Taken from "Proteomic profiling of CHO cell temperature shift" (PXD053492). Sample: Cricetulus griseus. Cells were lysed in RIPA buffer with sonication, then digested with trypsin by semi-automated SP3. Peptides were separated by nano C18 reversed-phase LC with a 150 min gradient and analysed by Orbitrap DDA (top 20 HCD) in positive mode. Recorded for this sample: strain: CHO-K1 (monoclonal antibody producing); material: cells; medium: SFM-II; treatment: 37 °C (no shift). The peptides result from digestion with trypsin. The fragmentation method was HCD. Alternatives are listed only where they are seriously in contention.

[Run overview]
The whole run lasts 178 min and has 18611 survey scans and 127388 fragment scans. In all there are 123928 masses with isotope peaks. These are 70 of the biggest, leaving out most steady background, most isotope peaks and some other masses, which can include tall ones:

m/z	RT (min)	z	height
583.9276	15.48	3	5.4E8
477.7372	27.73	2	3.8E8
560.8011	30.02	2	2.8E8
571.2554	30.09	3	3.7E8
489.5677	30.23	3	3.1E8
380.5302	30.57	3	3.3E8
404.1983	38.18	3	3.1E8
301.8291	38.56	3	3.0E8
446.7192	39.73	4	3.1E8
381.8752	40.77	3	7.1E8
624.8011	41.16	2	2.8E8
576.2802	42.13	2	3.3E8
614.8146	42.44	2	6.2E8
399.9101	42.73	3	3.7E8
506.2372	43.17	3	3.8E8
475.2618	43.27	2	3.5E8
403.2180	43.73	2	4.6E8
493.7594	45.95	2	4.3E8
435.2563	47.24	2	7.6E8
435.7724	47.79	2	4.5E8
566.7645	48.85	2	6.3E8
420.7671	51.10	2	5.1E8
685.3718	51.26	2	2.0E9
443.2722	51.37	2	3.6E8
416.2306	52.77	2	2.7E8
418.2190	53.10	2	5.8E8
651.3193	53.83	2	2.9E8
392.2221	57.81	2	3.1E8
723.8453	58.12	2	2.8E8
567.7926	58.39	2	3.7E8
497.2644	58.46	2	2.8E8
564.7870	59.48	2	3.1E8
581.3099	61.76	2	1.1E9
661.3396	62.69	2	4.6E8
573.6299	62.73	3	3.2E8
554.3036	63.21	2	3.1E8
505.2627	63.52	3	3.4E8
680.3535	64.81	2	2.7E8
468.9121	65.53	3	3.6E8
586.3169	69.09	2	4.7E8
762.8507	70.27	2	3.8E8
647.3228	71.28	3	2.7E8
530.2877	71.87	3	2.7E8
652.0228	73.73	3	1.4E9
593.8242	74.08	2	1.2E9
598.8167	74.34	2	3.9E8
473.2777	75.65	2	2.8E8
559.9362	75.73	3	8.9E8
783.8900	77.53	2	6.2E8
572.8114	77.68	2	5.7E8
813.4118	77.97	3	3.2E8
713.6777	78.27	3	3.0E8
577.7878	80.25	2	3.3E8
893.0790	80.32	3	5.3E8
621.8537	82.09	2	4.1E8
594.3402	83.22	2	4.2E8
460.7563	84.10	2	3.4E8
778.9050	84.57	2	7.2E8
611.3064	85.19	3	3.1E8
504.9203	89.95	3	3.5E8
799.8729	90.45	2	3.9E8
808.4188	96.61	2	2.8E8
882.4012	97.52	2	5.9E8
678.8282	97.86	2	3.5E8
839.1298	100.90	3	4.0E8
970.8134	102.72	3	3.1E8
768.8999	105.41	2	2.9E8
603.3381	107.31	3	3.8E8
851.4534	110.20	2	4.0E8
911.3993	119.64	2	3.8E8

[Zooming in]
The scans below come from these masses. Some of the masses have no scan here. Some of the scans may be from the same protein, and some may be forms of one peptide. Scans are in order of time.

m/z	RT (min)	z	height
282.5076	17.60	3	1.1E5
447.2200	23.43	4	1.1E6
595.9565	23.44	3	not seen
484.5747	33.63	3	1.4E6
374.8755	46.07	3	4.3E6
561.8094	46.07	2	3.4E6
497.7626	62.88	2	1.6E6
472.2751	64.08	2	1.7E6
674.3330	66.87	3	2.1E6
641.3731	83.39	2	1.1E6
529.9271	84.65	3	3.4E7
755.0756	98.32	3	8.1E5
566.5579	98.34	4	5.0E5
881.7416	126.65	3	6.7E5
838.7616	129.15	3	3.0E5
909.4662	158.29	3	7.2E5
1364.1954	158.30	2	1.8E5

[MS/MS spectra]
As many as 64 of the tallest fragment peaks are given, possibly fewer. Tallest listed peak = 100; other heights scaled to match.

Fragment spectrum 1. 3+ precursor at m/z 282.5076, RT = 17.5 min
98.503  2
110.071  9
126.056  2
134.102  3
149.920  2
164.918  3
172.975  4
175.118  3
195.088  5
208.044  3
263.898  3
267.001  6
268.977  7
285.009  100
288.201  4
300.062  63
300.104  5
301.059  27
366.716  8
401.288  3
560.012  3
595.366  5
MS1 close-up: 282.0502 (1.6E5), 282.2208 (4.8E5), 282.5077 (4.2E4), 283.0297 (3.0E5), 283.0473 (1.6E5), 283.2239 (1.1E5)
Peak labels:
175.118  y1 +R
288.201  y2 +L
401.288  y3 +L
595.366  y5 +GH
366.716  y6++ +H
110.071  immonium H
Assignment: LHGHLLR
Confidence: 90%
Source protein: Golgi integral membrane protein 4 (Golim4, G3HQ97)

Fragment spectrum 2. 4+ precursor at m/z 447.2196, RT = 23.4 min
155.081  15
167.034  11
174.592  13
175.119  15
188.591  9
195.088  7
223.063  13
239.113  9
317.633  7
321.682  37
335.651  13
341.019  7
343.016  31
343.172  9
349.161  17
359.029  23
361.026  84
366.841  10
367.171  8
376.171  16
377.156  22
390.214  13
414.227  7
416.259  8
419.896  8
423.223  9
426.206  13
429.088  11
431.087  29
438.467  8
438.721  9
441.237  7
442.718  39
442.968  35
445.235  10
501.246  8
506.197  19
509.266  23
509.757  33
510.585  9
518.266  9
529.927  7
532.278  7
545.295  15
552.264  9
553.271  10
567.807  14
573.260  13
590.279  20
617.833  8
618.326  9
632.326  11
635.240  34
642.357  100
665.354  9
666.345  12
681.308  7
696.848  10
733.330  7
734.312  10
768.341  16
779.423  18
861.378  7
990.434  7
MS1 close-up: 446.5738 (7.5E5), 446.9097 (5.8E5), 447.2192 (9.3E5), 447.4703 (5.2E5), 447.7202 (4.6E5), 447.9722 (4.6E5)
Peak labels:
175.119  y1 +R
416.259  y3 +QL
545.295  y4 +E
642.357  y5 +P
321.682  y5++
779.423  y6 +H
390.214  y6++
518.266  y8++ +QQ
567.807  y9++ +V
632.326  y10++ +E
696.848  y11++ +E
510.585  y12+++ +H
553.271  y14+++ +AG
376.171  b7++
445.235  y7-H2O++
509.266  y8-H2O++
509.757  y8-NH3++
239.113  b3-H2O
377.156  b4-NH3
188.591  b4-H2O++
506.197  b5-NH3
635.240  b6-NH3
317.633  b6-H2O++
733.330  b7-H2O
734.312  b7-NH3
367.171  b7-H2O++
861.378  b8-H2O
990.434  b9-NH3
442.718  p-H2O++++
442.968  p-NH3++++
195.088  internal GH
Assignment: QAGHEEVQQHPEQLR
Confidence: 99%
Source protein: Golgi integral membrane protein 4 (Golim4, G3HQ97)
Likely co-fragmented peptide: RGETESEEFEK, charge 3, m/z 447.54; its peaks: b3 343.172, y3 423.223, y4 552.264, b5 573.260, y5 681.308, y6 768.341

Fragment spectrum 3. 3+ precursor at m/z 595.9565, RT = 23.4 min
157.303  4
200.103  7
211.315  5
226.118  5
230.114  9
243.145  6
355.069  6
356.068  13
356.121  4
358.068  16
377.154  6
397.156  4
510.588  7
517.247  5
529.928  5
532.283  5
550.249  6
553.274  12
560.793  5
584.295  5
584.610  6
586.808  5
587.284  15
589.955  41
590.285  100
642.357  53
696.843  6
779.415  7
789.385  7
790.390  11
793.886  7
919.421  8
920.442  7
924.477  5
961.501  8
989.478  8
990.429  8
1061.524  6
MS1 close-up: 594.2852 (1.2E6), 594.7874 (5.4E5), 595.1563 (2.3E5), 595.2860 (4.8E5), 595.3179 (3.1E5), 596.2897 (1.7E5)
The same neutral mass as scan 2, in a different charge state and at about the same time. The peaks in common include scan 2's y5, y6, y11++, y12+++ and y14+++.
Peak labels:
642.357  y5
779.415  y6 +H
696.843  y11++
510.588  y12+++ +H
793.886  y13++ +G
553.274  y14+++ +A
200.103  b2 +QA
377.154  b4-NH3
990.429  b9-NH3
589.955  p-H2O+++
590.285  p-NH3+++
Assignment: QAGHEEVQQHPEQLR
Confidence: 90%
Source protein: Golgi integral membrane protein 4 (Golim4, G3HQ97)

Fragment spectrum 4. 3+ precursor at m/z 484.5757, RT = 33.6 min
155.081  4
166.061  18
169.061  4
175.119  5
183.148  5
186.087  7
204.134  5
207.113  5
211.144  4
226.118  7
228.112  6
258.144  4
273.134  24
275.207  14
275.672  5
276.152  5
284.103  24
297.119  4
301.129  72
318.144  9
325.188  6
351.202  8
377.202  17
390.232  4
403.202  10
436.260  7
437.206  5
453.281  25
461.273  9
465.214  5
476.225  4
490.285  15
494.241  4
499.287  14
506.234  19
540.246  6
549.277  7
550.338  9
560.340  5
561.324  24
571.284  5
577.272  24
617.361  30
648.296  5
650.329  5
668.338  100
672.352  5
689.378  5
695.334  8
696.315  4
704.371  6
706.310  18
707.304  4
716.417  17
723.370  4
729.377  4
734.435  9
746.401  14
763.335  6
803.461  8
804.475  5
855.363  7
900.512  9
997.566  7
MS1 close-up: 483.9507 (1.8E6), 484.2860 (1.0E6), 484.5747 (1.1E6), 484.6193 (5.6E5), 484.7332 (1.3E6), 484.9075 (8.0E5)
Peak labels:
276.152  y2 +EK
377.202  y3 +T
490.285  y4 +L
561.324  y5 +A
689.378  y6 +Q
746.401  y7 +G
506.234  b4
577.272  b5 +A
706.310  b6 +E
763.335  b7 +G
258.144  y2-H2O
672.352  y6-NH3
729.377  y7-NH3
549.277  a5
Assignment: GRYEAEGQALTEK
Confidence: 99%
Source protein: Protein bicaudal D homolog 2 isoform X2 (Bicd2, A0A9J7FT12)
Likely co-fragmented peptide: KNPLPPSVGVADKK, charge 3, m/z 483.95; its peaks: y2 275.207, y3 390.232, b4 453.281, y4 461.273, y5 560.340, y6 617.361, y8 803.461, y9 900.512, y10 997.566

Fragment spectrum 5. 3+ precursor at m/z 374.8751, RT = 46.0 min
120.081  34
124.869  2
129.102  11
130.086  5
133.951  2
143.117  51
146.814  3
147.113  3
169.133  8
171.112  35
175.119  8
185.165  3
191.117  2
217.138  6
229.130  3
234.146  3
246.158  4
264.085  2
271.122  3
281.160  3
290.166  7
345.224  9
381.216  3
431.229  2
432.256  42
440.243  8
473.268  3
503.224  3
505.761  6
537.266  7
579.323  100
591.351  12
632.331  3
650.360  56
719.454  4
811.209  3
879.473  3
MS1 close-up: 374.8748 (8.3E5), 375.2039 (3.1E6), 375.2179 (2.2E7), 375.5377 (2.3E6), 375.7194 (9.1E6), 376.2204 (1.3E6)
Peak labels:
147.113  y1 +K
537.266  y4 +NEF
650.360  y5 +I
473.268  b5
129.102  y1-H2O
130.086  y1-NH3
632.331  y5-H2O
120.081  immonium F
Assignment: KGSLSINEFK
Confidence: 85%
Source protein: Protein S100-A13 (H671_1g1490, A0A061IR84)

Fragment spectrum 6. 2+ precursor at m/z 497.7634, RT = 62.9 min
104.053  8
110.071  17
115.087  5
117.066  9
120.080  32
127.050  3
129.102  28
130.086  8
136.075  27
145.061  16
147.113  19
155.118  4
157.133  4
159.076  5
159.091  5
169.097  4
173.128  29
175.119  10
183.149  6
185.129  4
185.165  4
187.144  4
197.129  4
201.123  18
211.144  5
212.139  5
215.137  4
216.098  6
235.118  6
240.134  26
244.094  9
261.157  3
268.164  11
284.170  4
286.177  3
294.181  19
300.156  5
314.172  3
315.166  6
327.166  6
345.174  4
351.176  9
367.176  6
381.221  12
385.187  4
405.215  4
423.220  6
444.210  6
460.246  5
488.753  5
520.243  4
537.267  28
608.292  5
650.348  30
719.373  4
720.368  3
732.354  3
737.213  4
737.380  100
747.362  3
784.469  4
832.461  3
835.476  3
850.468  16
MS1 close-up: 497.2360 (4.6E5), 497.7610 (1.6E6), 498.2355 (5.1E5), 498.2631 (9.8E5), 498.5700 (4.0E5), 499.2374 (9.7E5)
Relative to scan 5, the neutral mass is about 128.09 Da lighter. Shared peaks include that scan's y1, y4 and y5. Shifted by that mass: scan 5's b5 to 345.174 (b4 here).
Peak labels:
147.113  y1 +K
294.181  y2 +F
423.220  y3 +E
537.267  y4 +N
650.348  y5 +I
737.380  y6 +S
850.468  y7 +L
145.061  b2 +GS
345.174  b4 +LS
129.102  y1-H2O
130.086  y1-NH3
405.215  y3-H2O
520.243  y4-NH3
719.373  y6-H2O
720.368  y6-NH3
832.461  y7-H2O
460.246  y8-H2O++
127.050  b2-H2O
240.134  b3-H2O
327.166  b4-H2O
117.066  a2
488.753  p-H2O++
173.128  internal SL-CO
201.123  internal SL
216.098  internal NE-CO
244.094  internal NE
315.166  internal SIN
444.210  internal SINE
120.080  immonium F
Assignment: GSLSINEFK
Confidence: 99%
Source protein: Protein S100-A13 (H671_1g1490, A0A061IR84)

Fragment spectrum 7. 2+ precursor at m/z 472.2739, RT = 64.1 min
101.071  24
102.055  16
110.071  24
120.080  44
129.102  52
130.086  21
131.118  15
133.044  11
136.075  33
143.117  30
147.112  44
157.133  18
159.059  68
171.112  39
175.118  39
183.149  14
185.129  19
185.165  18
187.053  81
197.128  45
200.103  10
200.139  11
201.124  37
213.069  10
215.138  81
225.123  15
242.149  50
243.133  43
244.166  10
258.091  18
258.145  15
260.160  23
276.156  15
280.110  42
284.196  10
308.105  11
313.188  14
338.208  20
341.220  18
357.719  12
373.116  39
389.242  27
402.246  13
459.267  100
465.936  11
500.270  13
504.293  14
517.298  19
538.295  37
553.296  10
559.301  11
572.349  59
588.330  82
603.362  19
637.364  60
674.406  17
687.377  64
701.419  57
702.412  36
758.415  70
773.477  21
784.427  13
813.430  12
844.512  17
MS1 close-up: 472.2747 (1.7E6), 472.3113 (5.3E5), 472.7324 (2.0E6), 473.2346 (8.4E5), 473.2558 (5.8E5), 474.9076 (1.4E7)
Peak labels:
147.112  y1 +K
276.156  y2 +E
389.242  y3 +L
517.298  y4 +Q
588.330  y5 +A
701.419  y6 +L
243.133  b2 +EL
129.102  y1-H2O
130.086  y1-NH3
258.145  y2-H2O
500.270  y4-NH3
225.123  b2-H2O
338.208  b3-H2O
538.295  b5-NH3
102.055  a1
215.138  a2
313.188  internal LAQ
101.071  immonium Q
Assignment: ELLAQLEK
Confidence: 99%
Source protein: Protein bicaudal D homolog 2 isoform X2 (Bicd2, A0A9J7FT12)

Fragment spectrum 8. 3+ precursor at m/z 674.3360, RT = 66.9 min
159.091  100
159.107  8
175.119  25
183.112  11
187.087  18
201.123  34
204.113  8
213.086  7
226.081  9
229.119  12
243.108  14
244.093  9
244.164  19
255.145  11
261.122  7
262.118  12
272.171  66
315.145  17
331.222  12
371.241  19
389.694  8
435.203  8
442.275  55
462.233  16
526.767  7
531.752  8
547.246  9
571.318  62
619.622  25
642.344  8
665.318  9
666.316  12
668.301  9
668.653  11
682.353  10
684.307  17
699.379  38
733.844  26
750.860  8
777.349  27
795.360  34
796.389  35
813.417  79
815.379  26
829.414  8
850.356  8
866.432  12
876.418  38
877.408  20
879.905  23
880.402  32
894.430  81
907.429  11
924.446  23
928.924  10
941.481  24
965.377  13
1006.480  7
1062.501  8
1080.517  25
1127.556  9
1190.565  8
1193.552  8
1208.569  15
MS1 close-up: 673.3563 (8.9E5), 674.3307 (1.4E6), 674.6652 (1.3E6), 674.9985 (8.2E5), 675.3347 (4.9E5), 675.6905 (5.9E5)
Peak labels:
175.119  y1 +R
272.171  y2 +P
371.241  y3 +V
442.275  y4 +A
571.318  y5 +E
699.379  y6 +Q
813.417  y7 +N
941.481  y8 +Q
1127.556  y9 +W
229.119  b2 +EV
795.360  b7
894.430  b8 +V
1080.517  b9 +W
1208.569  b10 +Q
255.145  y2-NH3
682.353  y6-NH3
796.389  y7-NH3
924.446  y8-NH3
462.233  y8-H2O++
777.349  b7-H2O
876.418  b8-H2O
877.408  b8-NH3
1062.501  b9-H2O
531.752  b9-H2O++
1190.565  b10-H2O
201.123  a2
866.432  a8
668.653  p-NH3+++
243.108  internal QN
315.145  internal WQ
159.091  immonium W
Assignment: EVSLHNDVWQNQEAVPR
Confidence: 90%
Source protein: Golgi integral membrane protein 4 (Golim4, G3HQ97)

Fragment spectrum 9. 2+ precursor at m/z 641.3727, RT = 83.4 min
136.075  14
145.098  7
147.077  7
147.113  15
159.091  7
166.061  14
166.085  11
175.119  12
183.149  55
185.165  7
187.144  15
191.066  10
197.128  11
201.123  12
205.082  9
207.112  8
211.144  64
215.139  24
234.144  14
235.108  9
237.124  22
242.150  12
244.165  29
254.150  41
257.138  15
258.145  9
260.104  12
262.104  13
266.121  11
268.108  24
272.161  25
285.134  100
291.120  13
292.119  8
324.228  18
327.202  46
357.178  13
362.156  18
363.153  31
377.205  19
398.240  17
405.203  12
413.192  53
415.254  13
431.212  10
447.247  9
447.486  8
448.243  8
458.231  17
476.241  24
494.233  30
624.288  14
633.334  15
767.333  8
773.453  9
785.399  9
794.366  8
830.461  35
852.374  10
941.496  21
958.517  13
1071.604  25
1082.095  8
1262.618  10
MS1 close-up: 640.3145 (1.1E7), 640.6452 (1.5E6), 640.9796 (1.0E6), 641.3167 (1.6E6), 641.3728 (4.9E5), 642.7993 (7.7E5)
Peak labels:
147.113  y1 +K
234.144  y2 +S
830.461  y8
958.517  y9 +Q
1071.604  y10 +L
211.144  b2 +PL
324.228  b3 +L
941.496  y9-NH3
183.149  a2
415.254  internal ITLS
Assignment: PLLQGPDITLSK
Confidence: 99%
Source protein: Anaphase-promoting complex subunit 5 (I79_004289, G3H244)

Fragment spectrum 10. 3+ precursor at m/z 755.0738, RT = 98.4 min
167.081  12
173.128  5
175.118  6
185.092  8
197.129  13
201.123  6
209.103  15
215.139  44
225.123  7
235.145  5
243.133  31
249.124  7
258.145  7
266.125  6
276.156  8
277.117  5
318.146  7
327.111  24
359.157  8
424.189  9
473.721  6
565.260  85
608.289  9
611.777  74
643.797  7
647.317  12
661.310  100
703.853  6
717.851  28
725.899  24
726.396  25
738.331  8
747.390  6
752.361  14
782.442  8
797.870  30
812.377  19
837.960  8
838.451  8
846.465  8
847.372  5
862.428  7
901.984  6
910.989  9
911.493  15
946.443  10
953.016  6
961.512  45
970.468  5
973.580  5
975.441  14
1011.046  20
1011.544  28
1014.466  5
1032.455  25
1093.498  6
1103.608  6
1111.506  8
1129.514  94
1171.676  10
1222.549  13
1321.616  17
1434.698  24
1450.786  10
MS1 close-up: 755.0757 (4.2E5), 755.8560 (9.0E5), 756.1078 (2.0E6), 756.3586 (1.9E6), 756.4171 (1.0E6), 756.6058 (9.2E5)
Peak labels:
276.156  y2 +EK
747.390  y7
862.428  y8 +D
1103.608  y10 +LK
1450.786  y13 +PHL
725.899  y13++
782.442  y14++ +L
846.465  y15++ +Q
910.989  y16++ +E
961.512  y17++ +T
1011.046  y18++ +V
243.133  b2 +EL
258.145  y2-H2O
837.960  y15-NH3++
901.984  y16-H2O++
953.016  y17-NH3++
225.123  b2-H2O
215.139  a2
359.157  internal TEQ
726.396  y13++ M+1
911.493  y16++ M+1
1011.544  y18++ M+1
Assignment: ELVTEQLPHLLKDVGSLDEK
Confidence: 99%
Source protein: Protein S100-A13 (H671_1g1490, A0A061IR84)

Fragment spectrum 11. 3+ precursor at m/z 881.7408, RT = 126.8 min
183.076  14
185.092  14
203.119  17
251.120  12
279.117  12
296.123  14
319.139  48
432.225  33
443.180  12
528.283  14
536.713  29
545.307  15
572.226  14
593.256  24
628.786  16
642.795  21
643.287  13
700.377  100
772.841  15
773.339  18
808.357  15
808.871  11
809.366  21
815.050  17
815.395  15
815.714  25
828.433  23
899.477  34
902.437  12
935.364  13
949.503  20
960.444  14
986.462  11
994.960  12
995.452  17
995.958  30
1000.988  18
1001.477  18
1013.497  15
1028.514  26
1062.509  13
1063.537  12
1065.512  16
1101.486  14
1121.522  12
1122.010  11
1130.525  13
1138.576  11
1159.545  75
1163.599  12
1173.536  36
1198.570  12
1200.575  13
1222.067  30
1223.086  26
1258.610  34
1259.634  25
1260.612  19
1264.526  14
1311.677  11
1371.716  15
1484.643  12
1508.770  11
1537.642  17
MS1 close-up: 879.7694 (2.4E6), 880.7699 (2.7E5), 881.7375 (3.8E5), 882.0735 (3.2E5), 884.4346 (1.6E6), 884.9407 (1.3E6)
Peak labels:
700.377  y5
828.433  y6 +Q
899.477  y7 +A
1028.514  y8 +E
1159.545  y9 +M
1258.610  y10 +V
1371.716  y11 +L
1508.770  y12 +H
1000.988  y16++
1065.512  y17++ +E
1173.536  y19++ +SE
1222.067  y20++ +P
815.050  y20+++
1484.643  b13
808.357  b14++ +M
1121.522  y18-NH3++
183.076  b2-H2O
443.180  internal PSEE
Assignment: [Acetyl]-SAPSEEEEYAHLVMEAQPEWLR
Confidence: 99%
Source protein: Protein bicaudal D homolog 2 isoform X2 (Bicd2, A0A9J7FT12)

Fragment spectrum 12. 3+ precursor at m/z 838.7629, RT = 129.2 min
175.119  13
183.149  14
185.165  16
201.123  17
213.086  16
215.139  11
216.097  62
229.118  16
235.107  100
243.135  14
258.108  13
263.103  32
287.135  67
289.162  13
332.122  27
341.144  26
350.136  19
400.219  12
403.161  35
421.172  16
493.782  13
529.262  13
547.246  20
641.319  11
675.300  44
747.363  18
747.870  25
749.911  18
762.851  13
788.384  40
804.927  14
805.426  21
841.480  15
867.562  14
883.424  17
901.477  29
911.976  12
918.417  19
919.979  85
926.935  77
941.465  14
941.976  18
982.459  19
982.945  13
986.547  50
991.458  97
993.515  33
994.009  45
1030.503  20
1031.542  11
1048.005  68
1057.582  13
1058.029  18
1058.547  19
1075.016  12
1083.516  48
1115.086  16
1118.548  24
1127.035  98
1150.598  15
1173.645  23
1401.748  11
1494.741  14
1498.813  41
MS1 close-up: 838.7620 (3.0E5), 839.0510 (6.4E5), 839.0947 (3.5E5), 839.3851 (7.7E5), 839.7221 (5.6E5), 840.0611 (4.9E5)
Peak labels:
175.119  y1 +R
1173.645  y10
1401.748  y12 +DI
1498.813  y13 +P
749.911  y13++
919.979  y16++ +PDQ
993.515  y17++ +F
1058.029  y18++ +E
216.097  b2 +SQ
287.135  b3 +A
400.219  b4 +L
529.262  b5 +E
804.927  y14-H2O++
805.426  y14-NH3++
341.144  internal PDQ
994.009  y17++ M+1
Assignment: SQALEFPDQPDIAEDLKDLITR
Confidence: 90%
Source protein: Anaphase-promoting complex subunit 5 (I79_004289, G3H244)

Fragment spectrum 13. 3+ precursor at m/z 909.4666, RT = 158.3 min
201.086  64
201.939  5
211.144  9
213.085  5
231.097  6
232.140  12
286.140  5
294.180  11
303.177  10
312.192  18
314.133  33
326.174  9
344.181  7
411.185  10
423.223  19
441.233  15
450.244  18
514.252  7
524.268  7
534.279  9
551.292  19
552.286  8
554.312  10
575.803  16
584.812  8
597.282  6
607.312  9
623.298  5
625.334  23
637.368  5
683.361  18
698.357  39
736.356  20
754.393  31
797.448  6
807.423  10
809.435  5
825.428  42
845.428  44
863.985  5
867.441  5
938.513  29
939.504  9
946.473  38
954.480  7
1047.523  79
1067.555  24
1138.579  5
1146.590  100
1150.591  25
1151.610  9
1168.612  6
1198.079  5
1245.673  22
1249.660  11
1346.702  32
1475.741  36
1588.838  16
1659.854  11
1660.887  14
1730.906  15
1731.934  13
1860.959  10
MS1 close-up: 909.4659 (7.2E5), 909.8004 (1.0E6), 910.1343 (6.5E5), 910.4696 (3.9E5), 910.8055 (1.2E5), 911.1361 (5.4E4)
Peak labels:
232.140  y2 +GR
303.177  y3 +A
450.244  y4 +F
551.292  y5 +T
698.357  y6 +F
845.428  y7 +F
423.223  y7++
946.473  y8 +T
1047.523  y9 +T
1146.590  y10 +V
1245.673  y11 +V
1346.702  y12 +T
1475.741  y13 +E
1588.838  y14 +I
1659.854  y15 +A
1730.906  y16 +A
314.133  b3 +[Acetyl]-AAE
411.185  b4 +P
524.268  b5 +L
867.441  b8 +TEL
607.312  b6-H2O
736.356  b7-H2O
286.140  a3
201.086  internal AE
211.144  internal PL
213.085  internal TE-H2O
231.097  internal TE
294.180  internal PLT-H2O
312.192  internal PLT
344.181  internal LTE
441.233  internal EPLT
554.312  internal PLTEL
683.361  internal PLTELE
Assignment: [Acetyl]-AAEPLTELEAAIETVVTTFFTFAGR
Confidence: 99%
Source protein: Protein S100-A13 (H671_1g1490, A0A061IR84)

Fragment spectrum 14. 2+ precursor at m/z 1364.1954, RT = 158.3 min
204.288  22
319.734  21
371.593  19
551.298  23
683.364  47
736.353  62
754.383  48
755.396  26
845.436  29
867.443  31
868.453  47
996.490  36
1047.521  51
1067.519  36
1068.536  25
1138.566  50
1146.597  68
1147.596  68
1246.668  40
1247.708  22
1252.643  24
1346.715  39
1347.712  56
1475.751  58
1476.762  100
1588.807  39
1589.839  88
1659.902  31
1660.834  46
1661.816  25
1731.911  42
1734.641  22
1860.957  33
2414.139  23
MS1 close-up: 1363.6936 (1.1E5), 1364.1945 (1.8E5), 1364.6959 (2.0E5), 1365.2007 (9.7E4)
Peak labels: no assignments
Assignment: not identified

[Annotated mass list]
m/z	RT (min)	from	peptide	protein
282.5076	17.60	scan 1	LHGHLLR	Golim4
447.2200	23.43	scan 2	QAGHEEVQQHPEQLR	Golim4
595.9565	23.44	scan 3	QAGHEEVQQHPEQLR	Golim4
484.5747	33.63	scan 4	GRYEAEGQALTEK	Bicd2
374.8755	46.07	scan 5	KGSLSINEFK	Protein S100-A13 (A0A061IR84)
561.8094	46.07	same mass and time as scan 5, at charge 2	KGSLSINEFK	Protein S100-A13 (A0A061IR84)
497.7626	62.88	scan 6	GSLSINEFK	Protein S100-A13 (A0A061IR84)
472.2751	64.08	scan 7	ELLAQLEK	Bicd2
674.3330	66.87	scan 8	EVSLHNDVWQNQEAVPR	Golim4
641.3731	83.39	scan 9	PLLQGPDITLSK	Anaphase-promoting complex subunit 5 (G3H244)
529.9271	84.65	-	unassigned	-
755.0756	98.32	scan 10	ELVTEQLPHLLKDVGSLDEK	Protein S100-A13 (A0A061IR84)
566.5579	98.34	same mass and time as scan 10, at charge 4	ELVTEQLPHLLKDVGSLDEK	Protein S100-A13 (A0A061IR84)
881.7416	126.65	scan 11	[Acetyl]-SAPSEEEEYAHLVMEAQPEWLR	Bicd2
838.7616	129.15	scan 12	SQALEFPDQPDIAEDLKDLITR	Anaphase-promoting complex subunit 5 (G3H244)
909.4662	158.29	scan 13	[Acetyl]-AAEPLTELEAAIETVVTTFFTFAGR	Protein S100-A13 (A0A061IR84)
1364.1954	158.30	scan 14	unassigned	-

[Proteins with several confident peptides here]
- Scans 1, 2, 3 and 8: 3 peptides of Golgi integral membrane protein 4 (Golim4, G3HQ97). These scans cover residues 280-296, 434-440 and 457-471 of its 687 residues.
- Scans 4, 7 and 11: 3 peptides of Protein bicaudal D homolog 2 isoform X2 (Bicd2, A0A9J7FT12). These scans cover residues 2-23, 474-486 and 499-506 of its 851 residues.
- Scans 5, 6, 10 and 13: 4 peptides of Protein S100-A13 (H671_1g1490, A0A061IR84). These scans cover residues 2-26 and 30-59 of its 234 residues.
- Scans 9 and 12: 2 peptides of Anaphase-promoting complex subunit 5 (I79_004289, G3H244). These scans cover residues 54-65 and 1095-1116 of its 1188 residues.